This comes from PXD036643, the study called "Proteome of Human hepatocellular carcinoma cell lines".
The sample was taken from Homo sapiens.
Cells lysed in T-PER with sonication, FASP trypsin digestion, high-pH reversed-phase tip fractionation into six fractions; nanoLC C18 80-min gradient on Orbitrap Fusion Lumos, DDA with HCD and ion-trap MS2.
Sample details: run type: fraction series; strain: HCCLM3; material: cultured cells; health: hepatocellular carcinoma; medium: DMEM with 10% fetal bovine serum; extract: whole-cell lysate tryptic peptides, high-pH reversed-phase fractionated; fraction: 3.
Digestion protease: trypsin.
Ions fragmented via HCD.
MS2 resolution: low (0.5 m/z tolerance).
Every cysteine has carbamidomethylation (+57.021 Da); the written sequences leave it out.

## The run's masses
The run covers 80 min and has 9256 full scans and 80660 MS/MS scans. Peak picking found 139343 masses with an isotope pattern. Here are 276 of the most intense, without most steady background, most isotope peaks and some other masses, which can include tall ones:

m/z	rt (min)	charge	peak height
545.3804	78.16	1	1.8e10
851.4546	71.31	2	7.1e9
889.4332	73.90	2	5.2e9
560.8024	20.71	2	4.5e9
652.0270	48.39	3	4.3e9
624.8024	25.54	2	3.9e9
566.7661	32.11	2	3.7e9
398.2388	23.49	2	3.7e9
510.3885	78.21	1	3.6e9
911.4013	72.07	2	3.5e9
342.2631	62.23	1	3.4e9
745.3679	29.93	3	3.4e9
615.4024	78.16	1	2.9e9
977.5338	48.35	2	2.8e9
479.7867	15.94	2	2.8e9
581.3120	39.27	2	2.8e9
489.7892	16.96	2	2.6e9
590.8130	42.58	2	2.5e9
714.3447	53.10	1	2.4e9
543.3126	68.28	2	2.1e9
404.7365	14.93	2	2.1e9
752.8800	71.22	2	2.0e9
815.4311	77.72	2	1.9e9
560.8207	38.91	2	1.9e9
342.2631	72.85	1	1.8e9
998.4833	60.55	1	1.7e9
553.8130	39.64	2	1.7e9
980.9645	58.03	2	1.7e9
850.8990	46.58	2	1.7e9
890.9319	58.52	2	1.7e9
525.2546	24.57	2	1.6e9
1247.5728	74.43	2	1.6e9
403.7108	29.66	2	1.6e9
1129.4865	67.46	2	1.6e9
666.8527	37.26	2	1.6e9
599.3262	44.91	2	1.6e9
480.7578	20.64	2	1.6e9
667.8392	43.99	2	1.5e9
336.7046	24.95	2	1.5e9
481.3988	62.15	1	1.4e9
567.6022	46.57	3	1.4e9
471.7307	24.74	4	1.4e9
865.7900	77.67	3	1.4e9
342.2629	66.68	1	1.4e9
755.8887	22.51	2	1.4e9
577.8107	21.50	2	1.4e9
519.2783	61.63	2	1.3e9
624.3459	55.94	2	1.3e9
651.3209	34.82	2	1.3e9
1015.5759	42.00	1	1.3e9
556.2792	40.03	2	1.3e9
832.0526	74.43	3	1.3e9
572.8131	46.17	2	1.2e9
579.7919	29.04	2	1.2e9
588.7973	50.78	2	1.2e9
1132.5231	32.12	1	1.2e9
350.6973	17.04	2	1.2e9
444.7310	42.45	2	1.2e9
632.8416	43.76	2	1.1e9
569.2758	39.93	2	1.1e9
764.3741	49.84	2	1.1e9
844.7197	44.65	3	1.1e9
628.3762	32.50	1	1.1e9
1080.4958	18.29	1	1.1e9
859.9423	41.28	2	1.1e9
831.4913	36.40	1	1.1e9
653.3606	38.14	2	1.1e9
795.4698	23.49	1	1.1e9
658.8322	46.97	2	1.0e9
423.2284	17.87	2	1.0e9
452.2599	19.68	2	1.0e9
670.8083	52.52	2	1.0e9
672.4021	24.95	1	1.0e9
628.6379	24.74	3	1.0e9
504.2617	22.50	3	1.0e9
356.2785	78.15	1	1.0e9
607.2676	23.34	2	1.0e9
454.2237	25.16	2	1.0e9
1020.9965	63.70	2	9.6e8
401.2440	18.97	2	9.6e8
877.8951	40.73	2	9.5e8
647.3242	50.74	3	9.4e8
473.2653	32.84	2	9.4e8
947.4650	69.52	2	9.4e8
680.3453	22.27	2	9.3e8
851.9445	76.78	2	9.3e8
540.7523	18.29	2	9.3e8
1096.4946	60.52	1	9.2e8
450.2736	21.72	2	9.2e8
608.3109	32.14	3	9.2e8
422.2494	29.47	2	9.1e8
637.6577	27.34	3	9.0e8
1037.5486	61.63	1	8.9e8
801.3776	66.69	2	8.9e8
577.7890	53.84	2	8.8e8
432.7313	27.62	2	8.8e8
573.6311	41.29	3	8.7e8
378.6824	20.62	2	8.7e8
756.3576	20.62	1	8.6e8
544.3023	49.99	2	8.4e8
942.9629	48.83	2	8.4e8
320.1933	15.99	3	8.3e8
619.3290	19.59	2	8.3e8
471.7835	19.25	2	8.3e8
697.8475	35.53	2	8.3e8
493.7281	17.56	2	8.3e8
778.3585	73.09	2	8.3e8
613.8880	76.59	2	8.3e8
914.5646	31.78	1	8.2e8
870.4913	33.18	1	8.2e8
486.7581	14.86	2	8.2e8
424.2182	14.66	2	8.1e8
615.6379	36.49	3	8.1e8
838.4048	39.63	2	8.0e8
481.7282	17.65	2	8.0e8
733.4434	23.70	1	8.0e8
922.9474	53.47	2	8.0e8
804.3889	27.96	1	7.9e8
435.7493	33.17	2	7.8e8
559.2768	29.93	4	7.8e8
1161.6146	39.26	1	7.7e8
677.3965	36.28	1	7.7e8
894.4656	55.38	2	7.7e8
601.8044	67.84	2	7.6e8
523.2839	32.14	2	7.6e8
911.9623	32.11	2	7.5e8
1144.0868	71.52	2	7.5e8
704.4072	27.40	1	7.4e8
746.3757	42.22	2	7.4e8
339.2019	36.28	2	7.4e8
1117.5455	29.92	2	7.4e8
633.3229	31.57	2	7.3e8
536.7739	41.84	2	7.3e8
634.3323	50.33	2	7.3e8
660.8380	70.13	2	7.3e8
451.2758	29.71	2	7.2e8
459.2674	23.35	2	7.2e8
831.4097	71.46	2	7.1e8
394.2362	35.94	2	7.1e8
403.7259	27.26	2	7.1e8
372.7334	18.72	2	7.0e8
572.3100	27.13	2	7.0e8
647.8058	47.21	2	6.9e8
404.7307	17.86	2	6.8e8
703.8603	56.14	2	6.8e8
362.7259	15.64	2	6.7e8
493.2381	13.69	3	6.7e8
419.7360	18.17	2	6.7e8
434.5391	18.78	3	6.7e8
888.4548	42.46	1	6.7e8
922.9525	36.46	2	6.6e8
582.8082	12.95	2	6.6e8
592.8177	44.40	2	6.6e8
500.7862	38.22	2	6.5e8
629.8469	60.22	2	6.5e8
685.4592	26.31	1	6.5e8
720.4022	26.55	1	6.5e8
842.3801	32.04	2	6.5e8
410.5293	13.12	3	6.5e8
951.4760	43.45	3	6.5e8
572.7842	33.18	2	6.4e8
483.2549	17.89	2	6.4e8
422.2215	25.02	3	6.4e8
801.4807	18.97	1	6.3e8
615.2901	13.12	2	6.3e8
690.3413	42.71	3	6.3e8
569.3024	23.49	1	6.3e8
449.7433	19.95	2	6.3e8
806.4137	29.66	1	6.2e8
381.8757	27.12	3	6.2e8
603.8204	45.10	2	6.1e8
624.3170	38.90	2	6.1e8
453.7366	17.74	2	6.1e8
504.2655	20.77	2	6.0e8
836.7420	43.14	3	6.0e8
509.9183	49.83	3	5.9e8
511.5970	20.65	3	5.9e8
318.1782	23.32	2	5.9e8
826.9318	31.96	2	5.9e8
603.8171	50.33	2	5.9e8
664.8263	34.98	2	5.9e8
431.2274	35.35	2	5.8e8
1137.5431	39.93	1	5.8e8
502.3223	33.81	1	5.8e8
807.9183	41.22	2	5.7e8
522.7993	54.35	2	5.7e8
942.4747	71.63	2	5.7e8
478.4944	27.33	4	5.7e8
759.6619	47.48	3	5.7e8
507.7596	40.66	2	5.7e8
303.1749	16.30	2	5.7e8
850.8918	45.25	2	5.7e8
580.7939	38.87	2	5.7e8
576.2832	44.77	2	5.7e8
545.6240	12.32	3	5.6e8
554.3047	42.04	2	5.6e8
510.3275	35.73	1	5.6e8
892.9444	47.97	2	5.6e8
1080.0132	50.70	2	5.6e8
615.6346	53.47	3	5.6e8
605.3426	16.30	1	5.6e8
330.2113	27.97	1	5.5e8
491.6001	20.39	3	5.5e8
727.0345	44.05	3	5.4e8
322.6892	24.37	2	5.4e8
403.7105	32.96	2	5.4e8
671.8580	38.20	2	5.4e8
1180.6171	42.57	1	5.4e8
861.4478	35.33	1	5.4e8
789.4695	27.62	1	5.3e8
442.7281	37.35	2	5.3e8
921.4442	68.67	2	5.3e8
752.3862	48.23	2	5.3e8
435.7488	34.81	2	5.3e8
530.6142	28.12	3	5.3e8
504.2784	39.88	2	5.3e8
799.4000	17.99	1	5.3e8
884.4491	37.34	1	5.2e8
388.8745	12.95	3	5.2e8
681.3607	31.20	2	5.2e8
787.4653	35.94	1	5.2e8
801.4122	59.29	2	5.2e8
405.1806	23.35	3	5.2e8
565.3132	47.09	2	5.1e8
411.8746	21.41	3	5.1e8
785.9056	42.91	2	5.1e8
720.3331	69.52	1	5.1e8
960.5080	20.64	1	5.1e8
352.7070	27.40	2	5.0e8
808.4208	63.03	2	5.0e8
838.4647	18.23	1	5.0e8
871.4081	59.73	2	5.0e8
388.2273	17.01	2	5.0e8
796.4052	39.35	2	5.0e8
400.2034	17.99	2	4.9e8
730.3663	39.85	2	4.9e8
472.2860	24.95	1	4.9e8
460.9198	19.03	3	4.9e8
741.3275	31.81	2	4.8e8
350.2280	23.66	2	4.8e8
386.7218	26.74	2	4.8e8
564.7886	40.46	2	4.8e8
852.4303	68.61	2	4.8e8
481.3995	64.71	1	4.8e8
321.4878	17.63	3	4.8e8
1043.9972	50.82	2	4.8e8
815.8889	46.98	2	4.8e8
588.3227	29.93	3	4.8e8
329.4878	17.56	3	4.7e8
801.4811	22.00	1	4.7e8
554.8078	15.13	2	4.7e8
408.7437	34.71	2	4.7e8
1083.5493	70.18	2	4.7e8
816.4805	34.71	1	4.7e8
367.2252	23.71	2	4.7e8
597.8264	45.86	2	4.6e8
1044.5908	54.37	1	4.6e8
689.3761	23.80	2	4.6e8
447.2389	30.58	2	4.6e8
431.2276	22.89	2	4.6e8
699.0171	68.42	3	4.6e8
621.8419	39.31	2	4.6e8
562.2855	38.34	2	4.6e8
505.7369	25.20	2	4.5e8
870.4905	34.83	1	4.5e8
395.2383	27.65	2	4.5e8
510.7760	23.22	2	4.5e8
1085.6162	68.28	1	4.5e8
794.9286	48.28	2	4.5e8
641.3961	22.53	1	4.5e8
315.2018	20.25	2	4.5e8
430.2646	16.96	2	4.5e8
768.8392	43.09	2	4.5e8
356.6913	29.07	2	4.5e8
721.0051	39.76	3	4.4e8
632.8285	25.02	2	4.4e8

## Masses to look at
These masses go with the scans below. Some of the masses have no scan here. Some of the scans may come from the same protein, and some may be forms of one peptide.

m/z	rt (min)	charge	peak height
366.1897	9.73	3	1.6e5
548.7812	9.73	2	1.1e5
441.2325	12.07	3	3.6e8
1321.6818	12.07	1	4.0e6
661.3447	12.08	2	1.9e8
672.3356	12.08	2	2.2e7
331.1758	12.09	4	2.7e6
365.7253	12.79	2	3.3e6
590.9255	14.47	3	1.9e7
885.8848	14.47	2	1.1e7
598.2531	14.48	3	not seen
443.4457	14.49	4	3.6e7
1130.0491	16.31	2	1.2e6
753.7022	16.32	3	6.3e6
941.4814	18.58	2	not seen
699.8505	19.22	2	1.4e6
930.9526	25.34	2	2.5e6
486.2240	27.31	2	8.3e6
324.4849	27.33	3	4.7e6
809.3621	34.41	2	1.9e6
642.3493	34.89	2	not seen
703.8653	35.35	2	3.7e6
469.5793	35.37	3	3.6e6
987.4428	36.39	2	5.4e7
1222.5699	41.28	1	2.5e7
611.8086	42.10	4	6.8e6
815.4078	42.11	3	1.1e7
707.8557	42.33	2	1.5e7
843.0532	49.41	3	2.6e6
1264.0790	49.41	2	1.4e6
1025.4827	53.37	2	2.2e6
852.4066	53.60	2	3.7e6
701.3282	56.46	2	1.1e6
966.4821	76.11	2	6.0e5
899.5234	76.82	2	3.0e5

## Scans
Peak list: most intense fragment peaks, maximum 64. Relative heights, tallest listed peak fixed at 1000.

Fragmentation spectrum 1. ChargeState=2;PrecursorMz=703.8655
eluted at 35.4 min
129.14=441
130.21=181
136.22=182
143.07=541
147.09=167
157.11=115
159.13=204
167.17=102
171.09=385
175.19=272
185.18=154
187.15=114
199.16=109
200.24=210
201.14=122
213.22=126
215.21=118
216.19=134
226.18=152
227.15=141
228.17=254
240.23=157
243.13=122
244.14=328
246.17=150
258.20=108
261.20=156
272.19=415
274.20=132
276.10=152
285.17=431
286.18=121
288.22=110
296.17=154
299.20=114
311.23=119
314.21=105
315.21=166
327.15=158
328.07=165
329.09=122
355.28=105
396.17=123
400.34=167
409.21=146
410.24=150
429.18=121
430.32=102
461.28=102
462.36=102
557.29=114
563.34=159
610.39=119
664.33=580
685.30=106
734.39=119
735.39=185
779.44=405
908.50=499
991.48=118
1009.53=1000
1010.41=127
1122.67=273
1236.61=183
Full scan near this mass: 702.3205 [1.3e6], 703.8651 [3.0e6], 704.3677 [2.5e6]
Annotation: 136.22 is imm. Y; 143.07 is a2; 157.11 is y1-H2O; 171.09 is b2; 175.19 is y1; 272.19 is y2; 285.17 is b3; 400.34 is y3; 563.34 is y4; 610.39 is b6-H2O; 664.33 is y5; 779.44 is y6; 908.50 is y7; 991.48 is y8-H2O; 1009.53 is y8; 1010.41 is y8 13C; 1122.67 is y9; 1236.61 is y10
Match: GLNLTEDTYKPR
Match probability: 99%
Protein: Galectin-3-binding protein (LGALS3BP, Q08380)

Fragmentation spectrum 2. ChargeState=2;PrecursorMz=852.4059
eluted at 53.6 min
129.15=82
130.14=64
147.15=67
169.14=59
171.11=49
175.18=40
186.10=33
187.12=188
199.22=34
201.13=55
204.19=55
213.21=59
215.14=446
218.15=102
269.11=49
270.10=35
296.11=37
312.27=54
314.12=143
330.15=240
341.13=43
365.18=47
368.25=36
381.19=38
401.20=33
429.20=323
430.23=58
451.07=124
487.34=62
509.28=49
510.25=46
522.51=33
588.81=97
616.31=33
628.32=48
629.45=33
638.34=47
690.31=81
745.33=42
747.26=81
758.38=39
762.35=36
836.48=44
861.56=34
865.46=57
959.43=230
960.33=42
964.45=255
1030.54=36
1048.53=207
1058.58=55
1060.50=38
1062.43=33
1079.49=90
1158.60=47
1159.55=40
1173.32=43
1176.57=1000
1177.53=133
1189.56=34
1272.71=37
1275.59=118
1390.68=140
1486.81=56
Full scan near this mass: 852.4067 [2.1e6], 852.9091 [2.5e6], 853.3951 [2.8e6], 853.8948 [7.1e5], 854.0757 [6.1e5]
Annotation: none made
Match: unassigned

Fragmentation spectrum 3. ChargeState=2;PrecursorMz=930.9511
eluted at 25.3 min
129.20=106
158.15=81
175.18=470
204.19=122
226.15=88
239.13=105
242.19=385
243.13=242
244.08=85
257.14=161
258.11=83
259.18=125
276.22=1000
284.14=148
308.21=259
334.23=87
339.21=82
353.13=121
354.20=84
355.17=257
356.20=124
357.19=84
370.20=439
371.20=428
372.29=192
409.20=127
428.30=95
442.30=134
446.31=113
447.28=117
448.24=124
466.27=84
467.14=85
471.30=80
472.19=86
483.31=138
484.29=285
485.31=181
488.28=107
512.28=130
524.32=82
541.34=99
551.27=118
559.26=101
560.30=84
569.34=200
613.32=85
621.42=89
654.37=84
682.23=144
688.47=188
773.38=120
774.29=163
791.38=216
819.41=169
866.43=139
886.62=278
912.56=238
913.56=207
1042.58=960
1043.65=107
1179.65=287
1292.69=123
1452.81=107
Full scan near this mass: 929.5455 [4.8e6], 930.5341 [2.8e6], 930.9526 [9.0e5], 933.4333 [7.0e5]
Annotation: 158.15 is y1-NH3; 175.18 is y1; 259.18 is y2-NH3; 276.22 is y2; 308.21 is b3; 409.20 is b4; 471.30 is y4-NH3; 488.28 is y4; 541.34 is a5; 551.27 is b5-H2O; 569.34 is b5; 654.37 is a6; 688.47 is y6; 791.38 is a7; 819.41 is b7; 1042.58 is y9; 1043.65 is y9 13C; 1179.65 is y10; 1292.69 is y11; 1452.81 is y12 or b13-H2O
Match: VAHTCLHPQESLPDTR
Match probability: 99%
Protein: Cyclin-T1 (CCNT1, O60563)

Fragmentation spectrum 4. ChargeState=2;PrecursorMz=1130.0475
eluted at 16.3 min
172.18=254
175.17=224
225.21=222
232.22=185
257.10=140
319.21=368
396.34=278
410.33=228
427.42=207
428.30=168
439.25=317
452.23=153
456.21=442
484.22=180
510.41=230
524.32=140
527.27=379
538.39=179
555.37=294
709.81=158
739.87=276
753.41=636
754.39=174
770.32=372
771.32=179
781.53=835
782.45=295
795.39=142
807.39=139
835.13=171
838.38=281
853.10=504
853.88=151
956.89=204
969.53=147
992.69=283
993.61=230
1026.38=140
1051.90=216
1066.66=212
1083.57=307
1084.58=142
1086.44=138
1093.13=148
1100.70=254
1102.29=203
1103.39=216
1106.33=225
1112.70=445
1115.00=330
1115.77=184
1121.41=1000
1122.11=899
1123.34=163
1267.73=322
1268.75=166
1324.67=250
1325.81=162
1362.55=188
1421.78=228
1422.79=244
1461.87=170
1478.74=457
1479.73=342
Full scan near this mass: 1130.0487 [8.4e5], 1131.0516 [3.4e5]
Annotation: 172.18 is a3; 175.17 is y1; 232.22 is y2; 257.10 is b4; 319.21 is y3; 410.33 is b5-NH3; 427.42 is b5; 439.25 is y4-NH3; 456.21 is y4; 484.22 is b6; 527.27 is a7; 538.39 is b7-NH3; 555.37 is b7; 739.87 is y17++; 753.41 is a9 or y8-NH3; 770.32 is y8; 771.32 is y8 13C; 781.53 is b9; 782.45 is b9 13C; 838.38 is b10; 853.10 is y19++; 969.53 is y10; 992.69 is b12; 1026.38 is y11; 1083.57 is y12; 1084.58 is y12 13C; 1121.41 is parent-H2O++; 1267.73 is y14; 1268.75 is y14 13C; 1324.67 is y15; 1325.81 is y15 13C; 1421.78 is y16; 1422.79 is y16 13C; 1478.74 is y17; 1479.73 is y17 13C
Match: AGAGR[Methyl]GAPEGPGPSGGAQGGSIHSGR
Match probability: 85%
Protein: Sulfiredoxin-1 (SRXN1, Q9BYN0)

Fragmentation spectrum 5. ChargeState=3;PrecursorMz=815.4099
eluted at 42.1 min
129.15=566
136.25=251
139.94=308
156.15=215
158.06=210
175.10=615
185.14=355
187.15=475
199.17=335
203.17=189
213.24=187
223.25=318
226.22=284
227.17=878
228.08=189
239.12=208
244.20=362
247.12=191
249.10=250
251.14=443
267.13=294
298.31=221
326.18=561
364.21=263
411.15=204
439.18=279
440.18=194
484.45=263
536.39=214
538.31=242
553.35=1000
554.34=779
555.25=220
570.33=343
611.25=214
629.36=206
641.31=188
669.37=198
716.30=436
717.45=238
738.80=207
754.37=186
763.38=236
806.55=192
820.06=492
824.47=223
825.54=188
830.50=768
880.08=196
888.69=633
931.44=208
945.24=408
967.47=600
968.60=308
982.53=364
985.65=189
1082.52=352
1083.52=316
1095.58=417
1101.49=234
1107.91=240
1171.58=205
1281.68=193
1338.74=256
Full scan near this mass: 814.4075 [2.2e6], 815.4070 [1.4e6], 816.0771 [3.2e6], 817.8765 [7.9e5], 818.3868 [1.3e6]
Annotation: 158.06 is y1-NH3; 175.10 is y1; 203.17 is a2; 439.18 is b4-H2O; 484.45 is y8++; 538.31 is b5-H2O; 611.25 is y5-H2O; 629.36 is y5; 641.31 is y11++ or a6; 669.37 is b6; 716.30 is y6; 717.45 is y6 13C; 754.37 is y13-H2O++; 763.38 is y13++; 820.06 is y14++; 830.50 is y7; 888.69 is y15++; 945.24 is y16++; 967.47 is y8; 968.60 is y8 13C; 985.65 is y17-H2O++; 1082.52 is y9; 1107.91 is y19++; 1281.68 is y11
Match: ETPEVLHLDEAKDHNSLNNLR
Match probability: 99%
Protein: Organic solute transporter subunit beta (SLC51B, Q86UW2)

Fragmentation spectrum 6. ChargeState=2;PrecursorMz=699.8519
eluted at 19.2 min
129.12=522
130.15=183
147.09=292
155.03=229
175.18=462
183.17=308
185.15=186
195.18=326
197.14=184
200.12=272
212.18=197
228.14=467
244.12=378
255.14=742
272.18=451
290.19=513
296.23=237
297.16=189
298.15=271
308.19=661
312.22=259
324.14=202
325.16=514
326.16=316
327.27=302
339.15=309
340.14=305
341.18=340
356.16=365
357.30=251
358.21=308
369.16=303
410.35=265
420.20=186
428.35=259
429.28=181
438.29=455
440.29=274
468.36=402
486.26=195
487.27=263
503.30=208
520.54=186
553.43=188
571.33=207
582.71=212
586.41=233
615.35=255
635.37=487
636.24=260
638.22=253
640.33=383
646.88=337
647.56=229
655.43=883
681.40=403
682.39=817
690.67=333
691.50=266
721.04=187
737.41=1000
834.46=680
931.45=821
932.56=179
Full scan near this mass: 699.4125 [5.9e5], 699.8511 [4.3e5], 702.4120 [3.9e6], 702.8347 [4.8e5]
Annotation: 129.12 is y1-H2O; 147.09 is y1; 272.18 is y7++; 290.19 is b3-H2O; 308.19 is b3; 369.16 is y9++; 429.28 is y5; 440.29 is a4; 468.36 is b4 or y6-H2O; 486.26 is y6; 640.33 is y8; 690.67 is parent-H2O++; 737.41 is y9; 834.46 is y10; 931.45 is y11; 932.56 is y11 13C
Match: GLHCPPPPGGPGAGK
Match probability: 99%
Protein: Retinoic acid receptor RXR-beta (RXRB, P28702)

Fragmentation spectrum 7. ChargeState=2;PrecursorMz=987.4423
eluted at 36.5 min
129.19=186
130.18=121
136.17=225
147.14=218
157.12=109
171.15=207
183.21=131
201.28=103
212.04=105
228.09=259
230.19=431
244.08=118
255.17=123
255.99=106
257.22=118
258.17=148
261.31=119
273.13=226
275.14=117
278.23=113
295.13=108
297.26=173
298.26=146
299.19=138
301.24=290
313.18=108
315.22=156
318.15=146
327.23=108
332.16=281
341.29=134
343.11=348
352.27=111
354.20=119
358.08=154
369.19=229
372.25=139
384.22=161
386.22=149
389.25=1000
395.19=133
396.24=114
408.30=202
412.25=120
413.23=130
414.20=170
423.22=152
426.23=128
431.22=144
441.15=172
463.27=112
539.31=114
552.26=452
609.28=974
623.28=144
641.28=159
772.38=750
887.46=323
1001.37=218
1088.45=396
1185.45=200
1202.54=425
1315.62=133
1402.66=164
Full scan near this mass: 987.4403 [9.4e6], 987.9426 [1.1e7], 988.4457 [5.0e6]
Annotation: 136.17 is imm. Y; 147.14 is y1; 171.15 is b2; 228.09 is b3; 257.22 is y2-H2O; 258.17 is y2-NH3; 275.14 is y2; 315.22 is a4 or y3-NH3; 332.16 is y3; 343.11 is b4; 372.25 is y4-NH3; 386.22 is a5; 389.25 is y4; 414.20 is b5; 552.26 is y5; 609.28 is y6; 641.28 is b8-H2O; 772.38 is y7 or b9; 887.46 is y8; 1001.37 is y9; 1088.45 is y10; 1185.45 is y11-NH3 or b13-NH3; 1202.54 is y11; 1315.62 is y12; 1402.66 is y13
Match: IGGDAGTSLNSNDYGYGGQK
Match probability: 99%
Protein: Far upstream element-binding protein 1 (FUBP1, Q96AE4)

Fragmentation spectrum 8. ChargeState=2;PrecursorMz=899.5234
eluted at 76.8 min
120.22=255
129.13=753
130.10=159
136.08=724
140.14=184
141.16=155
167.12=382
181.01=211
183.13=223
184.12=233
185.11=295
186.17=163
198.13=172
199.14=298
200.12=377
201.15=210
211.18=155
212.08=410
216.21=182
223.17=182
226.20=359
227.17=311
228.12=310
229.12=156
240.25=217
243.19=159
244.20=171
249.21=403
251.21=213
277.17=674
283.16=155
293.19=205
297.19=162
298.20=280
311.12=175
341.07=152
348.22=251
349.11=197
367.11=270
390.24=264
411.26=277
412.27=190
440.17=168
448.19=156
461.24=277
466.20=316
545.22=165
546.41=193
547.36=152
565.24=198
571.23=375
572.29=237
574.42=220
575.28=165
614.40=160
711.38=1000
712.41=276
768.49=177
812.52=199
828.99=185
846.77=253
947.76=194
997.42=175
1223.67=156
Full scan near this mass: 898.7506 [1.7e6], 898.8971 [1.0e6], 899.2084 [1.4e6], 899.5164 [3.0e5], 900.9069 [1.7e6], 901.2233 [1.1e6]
Annotation: 129.13 is y1-H2O; 249.21 is a2; 277.17 is b2; 390.24 is b3; 546.41 is a5; 574.42 is b5; 614.40 is y6; 711.38 is y7; 712.41 is y7 13C; 812.52 is y8; 997.42 is y10; 1223.67 is y12
Match: YLIIALLNATPGPDVVK isolated at M+1
Match probability: 50%
Protein: Intron Large complex component GCFC2 (GCFC2, P16383), if the peptide is right

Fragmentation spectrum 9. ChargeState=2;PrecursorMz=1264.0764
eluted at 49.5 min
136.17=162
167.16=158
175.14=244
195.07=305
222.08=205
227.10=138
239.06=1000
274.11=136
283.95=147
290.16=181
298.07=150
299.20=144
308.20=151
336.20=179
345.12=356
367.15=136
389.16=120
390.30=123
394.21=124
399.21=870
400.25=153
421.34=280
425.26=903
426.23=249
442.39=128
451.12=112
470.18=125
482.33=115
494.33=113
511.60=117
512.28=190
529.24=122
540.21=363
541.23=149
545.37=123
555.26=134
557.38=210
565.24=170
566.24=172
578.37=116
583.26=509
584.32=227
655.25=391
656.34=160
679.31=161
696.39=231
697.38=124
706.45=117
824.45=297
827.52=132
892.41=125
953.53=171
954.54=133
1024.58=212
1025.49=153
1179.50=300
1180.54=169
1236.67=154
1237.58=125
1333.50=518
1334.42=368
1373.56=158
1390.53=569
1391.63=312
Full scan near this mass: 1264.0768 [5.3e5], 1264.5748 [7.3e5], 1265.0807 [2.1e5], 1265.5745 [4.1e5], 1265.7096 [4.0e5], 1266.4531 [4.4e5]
Annotation: 136.17 is imm. Y; 175.14 is y1; 239.06 is b2; 399.21 is b3; 400.25 is b3 13C; 425.26 is y3; 426.23 is y3 13C; 494.33 is b4-H2O; 512.28 is b4; 540.21 is y4; 541.23 is y4 13C; 555.26 is a5; 565.24 is b5-H2O; 583.26 is b5; 584.32 is b5 13C; 655.25 is y5; 656.34 is y5 13C; 696.39 is b6; 697.38 is b6 13C; 824.45 is b7; 953.53 is b8; 954.54 is b8 13C; 1024.58 is b9; 1179.50 is y11; 1180.54 is y11 13C; 1236.67 is y12; 1237.58 is y12 13C; 1333.50 is y13; 1334.42 is y13 13C; 1373.56 is y14-NH3; 1390.53 is y14; 1391.63 is y14 13C
Match: THCLALQEALGPGPGPTGDDDYSR
Match probability: 99%
Protein: Probable thioesterase PNKD (PNKD, Q8N490)

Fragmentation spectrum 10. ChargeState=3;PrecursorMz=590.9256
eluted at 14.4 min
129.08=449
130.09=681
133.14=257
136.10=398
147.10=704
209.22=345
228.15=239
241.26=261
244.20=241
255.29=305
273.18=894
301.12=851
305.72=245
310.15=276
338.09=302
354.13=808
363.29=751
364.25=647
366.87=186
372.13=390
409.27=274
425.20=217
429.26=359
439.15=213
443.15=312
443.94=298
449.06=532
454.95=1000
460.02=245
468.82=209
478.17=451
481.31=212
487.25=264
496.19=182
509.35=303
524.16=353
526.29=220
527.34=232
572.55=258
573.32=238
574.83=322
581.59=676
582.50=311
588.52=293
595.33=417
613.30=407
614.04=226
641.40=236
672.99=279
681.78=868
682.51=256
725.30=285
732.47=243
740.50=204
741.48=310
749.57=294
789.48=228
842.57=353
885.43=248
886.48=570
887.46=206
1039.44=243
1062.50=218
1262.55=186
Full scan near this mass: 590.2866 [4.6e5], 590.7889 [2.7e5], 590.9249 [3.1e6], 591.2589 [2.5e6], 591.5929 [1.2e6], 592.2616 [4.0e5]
Annotation: 129.08 is y1-H2O; 136.10 is imm. Y; 147.10 is y1; 228.15 is y2-H2O; 255.29 is b4++; 273.18 is a2; 301.12 is b2; 305.72 is b5++; 354.13 is b3-H2O; 363.29 is b6++; 366.87 is y6++; 372.13 is b3; 409.27 is y3; 443.15 is b7++; 454.95 is b12+++; 509.35 is b4 or b13+++; 524.16 is y4 or y9++; 581.59 is y10++; 595.33 is y5; 672.99 is b12-H2O++; 681.78 is b12++; 725.30 is b6; 732.47 is y6; 789.48 is y7; 885.43 is b7; 886.48 is y8; 887.46 is y8 13C; 1039.44 is b9; 1262.55 is y11
Match: HYAHTDCPGHADYVK
Match probability: 99%
Protein: Elongation factor Tu, mitochondrial (TUFM, P49411)

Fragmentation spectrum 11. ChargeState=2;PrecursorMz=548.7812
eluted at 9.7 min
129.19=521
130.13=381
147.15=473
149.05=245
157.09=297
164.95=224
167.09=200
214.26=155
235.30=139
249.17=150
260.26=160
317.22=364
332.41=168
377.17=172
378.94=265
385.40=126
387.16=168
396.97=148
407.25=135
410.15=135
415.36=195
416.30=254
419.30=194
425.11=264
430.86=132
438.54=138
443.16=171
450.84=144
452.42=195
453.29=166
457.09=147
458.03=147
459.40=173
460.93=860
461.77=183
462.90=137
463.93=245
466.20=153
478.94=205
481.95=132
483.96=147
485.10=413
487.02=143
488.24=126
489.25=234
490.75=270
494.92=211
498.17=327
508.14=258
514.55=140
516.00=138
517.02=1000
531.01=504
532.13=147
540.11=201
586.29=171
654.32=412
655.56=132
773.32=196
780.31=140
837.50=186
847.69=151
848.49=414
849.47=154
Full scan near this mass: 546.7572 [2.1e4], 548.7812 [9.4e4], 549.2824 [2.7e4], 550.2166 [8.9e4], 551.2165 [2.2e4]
Annotation: 129.19 is y1-H2O; 147.15 is y1; 249.17 is b2; 260.26 is y2; 317.22 is y3; 416.30 is y4; 443.16 is b4; 498.17 is y9++; 654.32 is y6; 780.31 is b7; 848.49 is y8; 849.47 is y8 13C
Match: TM[Oxidation]GHHTVGLK
Match probability: 99%
Protein: Neuroblast differentiation-associated protein AHNAK (AHNAK, Q09666)

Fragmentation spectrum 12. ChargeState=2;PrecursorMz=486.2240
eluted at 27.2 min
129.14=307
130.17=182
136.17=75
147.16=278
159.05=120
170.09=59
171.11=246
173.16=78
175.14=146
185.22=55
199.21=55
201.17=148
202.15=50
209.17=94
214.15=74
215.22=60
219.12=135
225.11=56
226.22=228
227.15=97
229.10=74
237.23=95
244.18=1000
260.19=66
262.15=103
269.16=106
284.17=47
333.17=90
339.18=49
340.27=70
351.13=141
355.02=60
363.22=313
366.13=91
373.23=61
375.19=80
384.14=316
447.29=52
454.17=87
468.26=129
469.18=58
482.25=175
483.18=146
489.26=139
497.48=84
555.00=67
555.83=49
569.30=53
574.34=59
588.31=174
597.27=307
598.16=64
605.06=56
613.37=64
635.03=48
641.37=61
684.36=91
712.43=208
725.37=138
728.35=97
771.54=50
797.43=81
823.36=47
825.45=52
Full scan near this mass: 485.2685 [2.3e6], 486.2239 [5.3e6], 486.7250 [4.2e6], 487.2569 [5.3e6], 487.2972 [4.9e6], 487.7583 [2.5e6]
Annotation: 129.14 is y1-H2O; 147.16 is y1; 219.12 is a2; 226.22 is y2-H2O; 229.10 is b2-H2O; 244.18 is y2; 363.22 is y6++; 366.13 is b3-H2O; 375.19 is y3; 384.14 is b3; 489.26 is y4; 569.30 is a5; 588.31 is y5; 597.27 is b5; 598.16 is b5 13C; 725.37 is y6; 728.35 is b6; 825.45 is b7
Match: DMHVNMPK
Match probability: 99%
Protein: Neuroblast differentiation-associated protein AHNAK (AHNAK, Q09666)

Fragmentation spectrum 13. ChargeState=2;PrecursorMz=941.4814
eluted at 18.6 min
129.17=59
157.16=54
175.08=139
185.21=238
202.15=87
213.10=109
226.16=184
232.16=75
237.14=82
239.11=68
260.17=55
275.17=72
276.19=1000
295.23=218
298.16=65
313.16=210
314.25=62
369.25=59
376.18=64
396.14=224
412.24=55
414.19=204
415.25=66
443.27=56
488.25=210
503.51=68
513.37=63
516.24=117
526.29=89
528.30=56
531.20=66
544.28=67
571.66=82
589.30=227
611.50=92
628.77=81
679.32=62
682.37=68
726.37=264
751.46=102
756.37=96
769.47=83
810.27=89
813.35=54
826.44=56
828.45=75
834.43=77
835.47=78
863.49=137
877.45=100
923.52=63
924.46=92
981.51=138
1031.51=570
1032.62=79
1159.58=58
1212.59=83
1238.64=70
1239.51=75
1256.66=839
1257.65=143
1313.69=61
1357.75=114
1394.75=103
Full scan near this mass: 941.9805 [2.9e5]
Annotation: 157.16 is y1-H2O; 175.08 is y1; 185.21 is a2; 213.10 is b2; 276.19 is y2; 369.25 is a4; 488.25 is y4; 516.24 is y9++; 589.30 is y5; 628.77 is y11++; 679.32 is y12++; 726.37 is y6; 826.44 is y15-H2O++; 834.43 is b8-NH3; 835.47 is y15++; 863.49 is y7; 1031.51 is y9; 1032.62 is y9 13C; 1159.58 is y10; 1238.64 is y11-H2O; 1239.51 is y11-NH3; 1256.66 is y11; 1257.65 is y11 13C; 1357.75 is y12; 1394.75 is b13
Match: VLPSQTPQPAHHTPDTR
Match probability: 99%
Protein: Abscission/NoCut checkpoint regulator (ZFYVE19, Q96K21)

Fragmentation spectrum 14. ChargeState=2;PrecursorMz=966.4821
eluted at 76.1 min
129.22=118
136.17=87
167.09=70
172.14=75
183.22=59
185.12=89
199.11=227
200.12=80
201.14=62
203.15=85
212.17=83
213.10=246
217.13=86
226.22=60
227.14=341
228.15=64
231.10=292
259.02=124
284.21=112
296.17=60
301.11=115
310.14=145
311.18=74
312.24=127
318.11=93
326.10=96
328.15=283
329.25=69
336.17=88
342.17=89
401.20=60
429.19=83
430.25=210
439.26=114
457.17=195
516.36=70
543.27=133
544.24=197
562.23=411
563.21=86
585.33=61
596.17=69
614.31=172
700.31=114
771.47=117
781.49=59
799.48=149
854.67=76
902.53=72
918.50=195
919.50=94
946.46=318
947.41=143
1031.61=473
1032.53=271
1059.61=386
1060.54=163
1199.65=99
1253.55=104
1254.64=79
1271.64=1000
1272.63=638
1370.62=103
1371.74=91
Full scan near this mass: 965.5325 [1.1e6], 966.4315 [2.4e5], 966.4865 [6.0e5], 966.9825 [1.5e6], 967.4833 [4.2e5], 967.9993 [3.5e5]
Annotation: 217.13 is y2-H2O; 318.11 is y3-H2O; 336.17 is y3; 401.20 is b3; 544.24 is y5-H2O; 562.23 is y5; 563.21 is y5 13C; 585.33 is a5; 596.17 is b5-NH3; 700.31 is b6; 771.47 is a7; 781.49 is b7-H2O; 799.48 is b7; 918.50 is a8; 946.46 is b8; 947.41 is b8 13C; 1031.61 is a9; 1059.61 is b9; 1060.54 is b9 13C; 1271.64 is b11; 1272.63 is b11 13C; 1370.62 is b12; 1371.74 is b12 13C
Match: ERDVLSVFLPDVPETES
Match probability: 99%
Protein: Organic solute transporter subunit beta (SLC51B, Q86UW2)

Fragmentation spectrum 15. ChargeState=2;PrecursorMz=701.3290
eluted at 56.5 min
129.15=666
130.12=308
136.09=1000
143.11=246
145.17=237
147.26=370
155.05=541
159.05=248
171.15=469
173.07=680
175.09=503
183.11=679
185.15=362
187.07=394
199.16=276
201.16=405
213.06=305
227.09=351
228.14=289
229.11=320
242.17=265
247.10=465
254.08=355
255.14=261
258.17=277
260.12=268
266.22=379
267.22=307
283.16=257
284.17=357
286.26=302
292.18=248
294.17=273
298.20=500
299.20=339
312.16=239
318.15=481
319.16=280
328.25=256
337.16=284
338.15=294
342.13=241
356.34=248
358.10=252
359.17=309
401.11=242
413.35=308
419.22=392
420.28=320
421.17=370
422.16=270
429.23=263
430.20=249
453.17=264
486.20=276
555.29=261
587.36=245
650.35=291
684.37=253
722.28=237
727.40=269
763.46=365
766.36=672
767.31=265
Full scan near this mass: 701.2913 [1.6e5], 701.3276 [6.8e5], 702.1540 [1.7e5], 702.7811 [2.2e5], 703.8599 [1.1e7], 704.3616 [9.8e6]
Annotation: 129.15 is y1-H2O; 136.09 is imm. Y; 147.26 is y1; 171.15 is b2-H2O; 286.26 is b3-H2O; 294.17 is y2; 401.11 is b4-H2O; 419.22 is b4; 650.35 is y5; 763.46 is y6
Match: STDDGYIDLQFK
Match probability: 90%
Protein: Transmembrane protein 230 (TMEM230, Q96A57)

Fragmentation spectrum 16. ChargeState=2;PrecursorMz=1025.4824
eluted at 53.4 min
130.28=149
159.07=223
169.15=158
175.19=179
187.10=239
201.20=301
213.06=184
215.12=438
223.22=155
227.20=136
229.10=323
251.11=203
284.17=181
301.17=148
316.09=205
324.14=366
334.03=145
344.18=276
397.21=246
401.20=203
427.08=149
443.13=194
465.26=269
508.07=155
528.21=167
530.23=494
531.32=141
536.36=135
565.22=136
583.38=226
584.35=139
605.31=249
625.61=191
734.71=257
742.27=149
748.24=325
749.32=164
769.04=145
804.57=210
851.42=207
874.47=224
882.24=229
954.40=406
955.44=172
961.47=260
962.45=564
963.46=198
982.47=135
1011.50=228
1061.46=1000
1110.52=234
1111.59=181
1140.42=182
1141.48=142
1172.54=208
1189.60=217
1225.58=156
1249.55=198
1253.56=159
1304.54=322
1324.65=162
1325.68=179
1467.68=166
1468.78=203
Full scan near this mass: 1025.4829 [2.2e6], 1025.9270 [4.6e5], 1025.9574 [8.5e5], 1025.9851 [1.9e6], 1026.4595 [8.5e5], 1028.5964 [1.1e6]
Annotation: 159.07 is imm. W; 187.10 is a2; 215.12 is b2; 397.21 is y3; 443.13 is b4; 583.38 is y4; 769.04 is y13++; 804.57 is y14++; 962.45 is b9; 963.46 is b9 13C; 1061.46 is b10; 1225.58 is y10; 1324.65 is y11; 1467.68 is b14
Match: VDIDAPDVDVHGPDWHLK with a sodium ion in place of a proton (+21.982 Da); the site is not settled
Match probability: 90%
Protein: Neuroblast differentiation-associated protein AHNAK (AHNAK, Q09666)

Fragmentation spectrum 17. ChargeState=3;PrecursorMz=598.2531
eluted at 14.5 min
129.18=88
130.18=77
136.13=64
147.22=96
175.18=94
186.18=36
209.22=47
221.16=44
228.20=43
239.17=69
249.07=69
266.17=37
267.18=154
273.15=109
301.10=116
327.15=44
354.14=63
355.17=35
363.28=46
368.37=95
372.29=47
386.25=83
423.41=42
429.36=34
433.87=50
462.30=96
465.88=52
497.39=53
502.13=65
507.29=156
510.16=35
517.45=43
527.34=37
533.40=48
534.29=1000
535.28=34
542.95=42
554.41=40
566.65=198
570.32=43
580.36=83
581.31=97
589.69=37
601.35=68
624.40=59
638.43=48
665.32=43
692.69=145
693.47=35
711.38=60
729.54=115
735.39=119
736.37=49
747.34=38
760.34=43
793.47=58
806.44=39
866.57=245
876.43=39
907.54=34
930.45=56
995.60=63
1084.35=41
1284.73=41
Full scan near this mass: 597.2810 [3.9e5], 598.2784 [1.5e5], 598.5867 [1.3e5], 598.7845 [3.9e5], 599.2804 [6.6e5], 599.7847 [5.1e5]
Relative to scan 10, this peptide measures about 21.98 Da heavier. The peaks in common include that scan's b2, b3, b6++ and y1. Moved by the same mass, divided by the ion's charge: scan 10's b12++ to 692.69, b12+++ to 462.30.
Annotation: 129.18 is y1-H2O; 136.13 is imm. Y; 147.22 is y1; 228.20 is y2-H2O; 273.15 is a2; 301.10 is b2; 363.28 is b6++; 372.29 is b3; 462.30 is b12+++; 534.29 is y9++; 624.40 is b11++; 692.69 is b12++; 711.38 is y12++
Match: HYAHTDCPGHADYVK plus a sodium ion in place of a proton (+21.982 Da), site not determined
Match probability: 90%
Protein: Elongation factor Tu, mitochondrial (TUFM, P49411)

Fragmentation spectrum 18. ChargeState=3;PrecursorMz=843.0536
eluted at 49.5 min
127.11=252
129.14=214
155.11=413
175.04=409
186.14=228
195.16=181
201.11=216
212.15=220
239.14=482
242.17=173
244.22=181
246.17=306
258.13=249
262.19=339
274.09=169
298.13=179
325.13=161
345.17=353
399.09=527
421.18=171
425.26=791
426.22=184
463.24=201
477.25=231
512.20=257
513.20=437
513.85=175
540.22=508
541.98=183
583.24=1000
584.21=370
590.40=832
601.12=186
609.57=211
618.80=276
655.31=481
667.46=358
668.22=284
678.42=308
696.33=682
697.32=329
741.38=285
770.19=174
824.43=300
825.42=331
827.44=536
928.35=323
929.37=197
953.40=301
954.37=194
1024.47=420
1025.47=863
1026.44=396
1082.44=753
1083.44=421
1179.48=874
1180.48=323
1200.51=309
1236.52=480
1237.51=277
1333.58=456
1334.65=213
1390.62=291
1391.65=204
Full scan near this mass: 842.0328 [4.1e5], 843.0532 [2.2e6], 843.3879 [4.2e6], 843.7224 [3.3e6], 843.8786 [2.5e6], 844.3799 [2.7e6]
Same neutral mass as scan 9, in a different charge state and at about the same time. Shared peaks include scan 9's y1, y3, y4, y5, y11, y12, y13 and y14.
Annotation: 175.04 is y1; 239.14 is b2; 244.22 is y2-H2O; 262.19 is y2; 399.09 is b3; 425.26 is y3; 426.22 is y3 13C; 477.25 is b8++; 512.20 is b4; 513.20 is y9++ or b9++; 540.22 is y4; 541.98 is y10++; 583.24 is b5; 584.21 is b5 13C; 590.40 is y11++; 618.80 is y12++; 655.31 is y5; 667.46 is y13++; 696.33 is b6; 697.32 is b6 13C; 770.19 is y6; 824.43 is b7; 827.44 is y7; 928.35 is y8; 929.37 is y8 13C; 953.40 is b8; 954.37 is b8 13C; 1024.47 is b9; 1025.47 is y9; 1026.44 is y9 13C; 1082.44 is y10; 1083.44 is y10 13C; 1179.48 is y11; 1180.48 is y11 13C; 1236.52 is y12; 1237.51 is y12 13C; 1333.58 is y13; 1334.65 is y13 13C; 1390.62 is y14; 1391.65 is y14 13C
Match: THCLALQEALGPGPGPTGDDDYSR
Match probability: 99%
Protein: Probable thioesterase PNKD (PNKD, Q8N490)

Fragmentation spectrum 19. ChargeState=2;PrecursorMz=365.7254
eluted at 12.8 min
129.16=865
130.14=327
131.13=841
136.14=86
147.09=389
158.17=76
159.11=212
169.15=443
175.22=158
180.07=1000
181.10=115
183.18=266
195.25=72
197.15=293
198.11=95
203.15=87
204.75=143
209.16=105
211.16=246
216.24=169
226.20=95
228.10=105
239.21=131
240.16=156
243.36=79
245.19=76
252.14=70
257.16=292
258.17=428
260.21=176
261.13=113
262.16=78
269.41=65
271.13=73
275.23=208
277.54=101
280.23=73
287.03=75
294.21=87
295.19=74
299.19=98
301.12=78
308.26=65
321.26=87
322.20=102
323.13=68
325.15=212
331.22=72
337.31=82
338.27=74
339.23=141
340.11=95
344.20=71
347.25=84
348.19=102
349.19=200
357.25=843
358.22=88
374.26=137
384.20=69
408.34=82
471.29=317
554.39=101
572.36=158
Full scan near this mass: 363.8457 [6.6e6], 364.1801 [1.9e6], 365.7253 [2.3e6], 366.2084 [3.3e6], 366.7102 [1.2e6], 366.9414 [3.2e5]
Annotation: 129.16 is y1-H2O; 147.09 is y1; 216.24 is b2; 258.17 is y5++; 260.21 is y2; 275.23 is a3; 339.23 is y3-H2O; 374.26 is b4; 471.29 is b5
Match: KSSAPLK
Match probability: 55%
Protein: Histone-lysine N-methyltransferase SETD2 (SETD2, Q9BYW2), if the peptide is right

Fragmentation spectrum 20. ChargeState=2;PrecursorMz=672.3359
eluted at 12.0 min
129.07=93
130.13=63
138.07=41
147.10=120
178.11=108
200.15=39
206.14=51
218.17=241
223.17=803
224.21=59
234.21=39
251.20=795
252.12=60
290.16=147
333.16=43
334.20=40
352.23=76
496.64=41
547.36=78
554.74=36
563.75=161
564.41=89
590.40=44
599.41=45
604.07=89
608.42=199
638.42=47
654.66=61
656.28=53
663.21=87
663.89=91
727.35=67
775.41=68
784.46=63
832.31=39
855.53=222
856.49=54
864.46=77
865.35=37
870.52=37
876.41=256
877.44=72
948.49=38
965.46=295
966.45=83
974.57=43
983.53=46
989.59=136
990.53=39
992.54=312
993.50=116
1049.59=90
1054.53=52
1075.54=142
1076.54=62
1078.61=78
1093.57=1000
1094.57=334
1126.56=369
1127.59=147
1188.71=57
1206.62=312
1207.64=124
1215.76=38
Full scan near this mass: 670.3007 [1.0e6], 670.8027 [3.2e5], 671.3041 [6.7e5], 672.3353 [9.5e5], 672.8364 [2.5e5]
Annotation: 129.07 is y1-H2O; 147.10 is y1; 200.15 is y2-H2O; 218.17 is y2; 223.17 is a2; 234.21 is b2-NH3; 251.20 is b2; 352.23 is b3; 547.36 is y10++; 563.75 is b10++; 604.07 is y11++; 638.42 is y6-H2O; 656.28 is y6; 663.21 is parent-H2O++; 775.41 is b7; 784.46 is y7; 855.53 is y8; 856.49 is y8 13C; 876.41 is b8; 877.44 is b8 13C; 974.57 is y9-H2O; 989.59 is b9; 990.53 is b9 13C; 992.54 is y9; 993.50 is y9 13C; 1075.54 is y10-H2O; 1093.57 is y10; 1094.57 is y10 13C; 1126.56 is b10; 1127.59 is b10 13C; 1188.71 is y11-H2O; 1206.62 is y11; 1207.64 is y11 13C
Match: HLTHAQSTLDAK with a sodium ion in place of a proton (+21.982 Da) (unlocalised)
Match probability: 90%
Protein: 3-beta-hydroxysteroid-Delta(8),Delta(7)-isomerase (EBP, Q15125)

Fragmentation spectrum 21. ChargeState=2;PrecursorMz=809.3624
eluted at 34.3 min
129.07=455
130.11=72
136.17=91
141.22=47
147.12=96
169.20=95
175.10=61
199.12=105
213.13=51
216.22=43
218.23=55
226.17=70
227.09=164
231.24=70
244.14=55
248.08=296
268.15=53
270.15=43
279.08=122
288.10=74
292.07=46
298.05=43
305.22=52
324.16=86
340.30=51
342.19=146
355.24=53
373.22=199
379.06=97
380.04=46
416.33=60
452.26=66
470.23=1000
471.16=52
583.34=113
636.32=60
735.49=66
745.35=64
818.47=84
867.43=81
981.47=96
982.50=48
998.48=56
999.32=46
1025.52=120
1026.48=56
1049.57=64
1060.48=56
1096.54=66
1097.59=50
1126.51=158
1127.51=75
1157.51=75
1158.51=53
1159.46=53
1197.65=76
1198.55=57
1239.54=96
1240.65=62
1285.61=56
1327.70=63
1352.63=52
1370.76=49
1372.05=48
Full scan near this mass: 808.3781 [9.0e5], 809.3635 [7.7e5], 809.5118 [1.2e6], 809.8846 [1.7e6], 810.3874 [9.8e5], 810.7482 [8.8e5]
Annotation: 129.07 is y1-H2O; 147.12 is y1; 218.23 is y2; 248.08 is b2; 288.10 is y3-NH3; 305.22 is y3; 379.06 is b3; 867.43 is y8; 981.47 is b9-H2O; 982.50 is b9-H2O 13C; 1025.52 is y10; 1026.48 is y10 13C; 1126.51 is y11; 1127.51 is y11 13C; 1157.51 is a11; 1239.54 is y12; 1240.65 is y12 13C; 1285.61 is a12; 1352.63 is y13-H2O; 1370.76 is y13
Match: SCMLTGTPESVQSAK, carrying a sodium ion in place of a proton (+21.982 Da) at an undetermined site
Match probability: 90%
Protein: Far upstream element-binding protein 1 (FUBP1, Q96AE4)

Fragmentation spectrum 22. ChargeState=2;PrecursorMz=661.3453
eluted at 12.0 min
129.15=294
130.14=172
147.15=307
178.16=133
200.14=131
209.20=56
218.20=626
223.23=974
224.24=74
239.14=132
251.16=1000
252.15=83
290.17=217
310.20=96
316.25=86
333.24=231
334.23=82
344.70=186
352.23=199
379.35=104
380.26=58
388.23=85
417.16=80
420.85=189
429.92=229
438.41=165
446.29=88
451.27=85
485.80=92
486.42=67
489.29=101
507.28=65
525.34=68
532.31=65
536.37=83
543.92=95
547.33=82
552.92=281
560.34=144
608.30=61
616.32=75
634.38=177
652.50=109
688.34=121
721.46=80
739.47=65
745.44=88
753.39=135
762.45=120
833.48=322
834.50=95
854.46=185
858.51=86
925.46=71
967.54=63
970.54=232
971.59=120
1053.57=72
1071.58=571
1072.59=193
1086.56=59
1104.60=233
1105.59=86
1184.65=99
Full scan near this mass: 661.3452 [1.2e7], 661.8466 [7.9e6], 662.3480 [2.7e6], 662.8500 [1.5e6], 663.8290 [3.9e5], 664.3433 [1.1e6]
Compared with scan 20, this peptide measures about 21.98 Da lighter. The peaks in common include scan 20's b2, b3, y1 and y2. Shifted by that mass, divided by the ion's charge: that scan's b10 to 1104.60, b10++ to 552.92, y6 to 634.38, y7 to 762.45, y8 to 833.48.
Annotation: 129.15 is y1-H2O; 147.15 is y1; 200.14 is y2-H2O; 218.20 is y2; 223.23 is a2; 251.16 is b2; 316.25 is y3-NH3; 333.24 is y3; 344.70 is b6++; 352.23 is b3; 388.23 is b7++; 417.16 is y8++; 446.29 is y4; 485.80 is y9++; 489.29 is b4; 532.31 is a5; 536.37 is y10++; 547.33 is y5; 552.92 is b10++; 560.34 is b5; 616.32 is y6-H2O; 634.38 is y6; 652.50 is parent-H2O++; 688.34 is b6; 745.44 is y7-NH3; 762.45 is y7; 833.48 is y8; 834.50 is y8 13C; 858.51 is b8-H2O; 970.54 is y9; 1053.57 is y10-H2O; 1071.58 is y10; 1072.59 is y10 13C; 1086.56 is b10-H2O; 1104.60 is b10; 1105.59 is b10 13C; 1184.65 is y11
Match: HLTHAQSTLDAK
Match probability: 99%
Protein: 3-beta-hydroxysteroid-Delta(8),Delta(7)-isomerase (EBP, Q15125)

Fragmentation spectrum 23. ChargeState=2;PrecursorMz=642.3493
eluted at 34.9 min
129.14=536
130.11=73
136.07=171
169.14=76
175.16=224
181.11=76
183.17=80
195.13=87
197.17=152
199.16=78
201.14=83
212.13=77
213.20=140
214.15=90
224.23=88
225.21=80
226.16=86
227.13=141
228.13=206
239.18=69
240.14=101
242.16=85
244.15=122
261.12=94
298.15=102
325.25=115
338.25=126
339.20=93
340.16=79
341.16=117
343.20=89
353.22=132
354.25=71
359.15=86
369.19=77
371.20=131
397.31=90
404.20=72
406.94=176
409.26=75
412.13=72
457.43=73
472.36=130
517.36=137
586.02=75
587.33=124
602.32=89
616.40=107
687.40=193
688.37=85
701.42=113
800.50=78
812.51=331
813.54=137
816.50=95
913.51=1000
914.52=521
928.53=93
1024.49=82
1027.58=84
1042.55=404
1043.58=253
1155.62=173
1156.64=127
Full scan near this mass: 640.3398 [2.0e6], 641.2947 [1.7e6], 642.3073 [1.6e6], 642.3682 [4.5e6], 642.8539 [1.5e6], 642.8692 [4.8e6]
Annotation: none made
Match: not identified

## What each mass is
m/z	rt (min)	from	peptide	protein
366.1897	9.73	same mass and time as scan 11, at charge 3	TM[Oxidation]GHHTVGLK	AHNAK
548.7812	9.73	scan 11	TM[Oxidation]GHHTVGLK	AHNAK
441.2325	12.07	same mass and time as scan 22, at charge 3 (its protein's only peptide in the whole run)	HLTHAQSTLDAK	EBP (rests on one peptide)
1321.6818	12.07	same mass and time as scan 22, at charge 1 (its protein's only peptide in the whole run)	HLTHAQSTLDAK	EBP (rests on one peptide)
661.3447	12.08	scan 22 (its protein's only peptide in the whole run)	HLTHAQSTLDAK	EBP (rests on one peptide)
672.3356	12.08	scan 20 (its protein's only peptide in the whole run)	HLTHAQSTLDAK plus a sodium ion in place of a proton (+21.982 Da), site not determined	EBP (rests on one peptide)
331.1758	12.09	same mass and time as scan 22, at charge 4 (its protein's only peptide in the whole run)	HLTHAQSTLDAK	EBP (rests on one peptide)
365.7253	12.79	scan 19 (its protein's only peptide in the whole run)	KSSAPLK (uncertain)	SETD2, if the peptide is right (rests on one peptide)
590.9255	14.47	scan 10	HYAHTDCPGHADYVK	TUFM
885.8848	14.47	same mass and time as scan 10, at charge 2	HYAHTDCPGHADYVK	TUFM
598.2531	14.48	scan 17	HYAHTDCPGHADYVK plus a sodium ion in place of a proton (+21.982 Da), site not determined	TUFM
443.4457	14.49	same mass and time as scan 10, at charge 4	HYAHTDCPGHADYVK	TUFM
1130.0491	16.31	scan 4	AGAGR[Methyl]GAPEGPGPSGGAQGGSIHSGR	SRXN1
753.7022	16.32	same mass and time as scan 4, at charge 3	AGAGR[Methyl]GAPEGPGPSGGAQGGSIHSGR	SRXN1
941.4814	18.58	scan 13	VLPSQTPQPAHHTPDTR	ZFYVE19
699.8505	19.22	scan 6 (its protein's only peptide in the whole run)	GLHCPPPPGGPGAGK	RXRB (rests on one peptide)
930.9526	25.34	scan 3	VAHTCLHPQESLPDTR	CCNT1
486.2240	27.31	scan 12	DMHVNMPK	AHNAK
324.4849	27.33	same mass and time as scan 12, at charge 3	DMHVNMPK	AHNAK
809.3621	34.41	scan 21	SCMLTGTPESVQSAK + a sodium ion in place of a proton (+21.982 Da) (site open)	FUBP1
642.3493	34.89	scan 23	unknown	-
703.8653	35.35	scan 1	GLNLTEDTYKPR	LGALS3BP
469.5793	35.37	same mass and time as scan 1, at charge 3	GLNLTEDTYKPR	LGALS3BP
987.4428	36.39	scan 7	IGGDAGTSLNSNDYGYGGQK	FUBP1
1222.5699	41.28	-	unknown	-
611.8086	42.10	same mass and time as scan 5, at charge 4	ETPEVLHLDEAKDHNSLNNLR	SLC51B
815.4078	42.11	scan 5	ETPEVLHLDEAKDHNSLNNLR	SLC51B
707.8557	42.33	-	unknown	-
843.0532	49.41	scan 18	THCLALQEALGPGPGPTGDDDYSR	PNKD
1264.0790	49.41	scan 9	THCLALQEALGPGPGPTGDDDYSR	PNKD
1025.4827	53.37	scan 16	VDIDAPDVDVHGPDWHLK, carrying a sodium ion in place of a proton (+21.982 Da) at an undetermined site	AHNAK
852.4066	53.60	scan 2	unknown	-
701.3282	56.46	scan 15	STDDGYIDLQFK	TMEM230
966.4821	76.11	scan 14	ERDVLSVFLPDVPETES	SLC51B
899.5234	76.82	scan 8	YLIIALLNATPGPDVVK isolated at M+1 (uncertain)	GCFC2, if the peptide is right

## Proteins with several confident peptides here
- Scans 5 and 14: 2 peptides of Organic solute transporter subunit beta (SLC51B, Q86UW2). These scans cover residues 73-93 and 112-128 of its 128 residues.
- Scans 7 and 21: 2 peptides of Far upstream element-binding protein 1 (FUBP1, Q96AE4). These scans cover residues 45-64 and 147-161 of its 644 residues.
- Scans 11, 12 and 16: 3 peptides of Neuroblast differentiation-associated protein AHNAK (AHNAK, Q09666). These scans cover residues 76-85, 731-748 and 3285-3292 of its 5890 residues.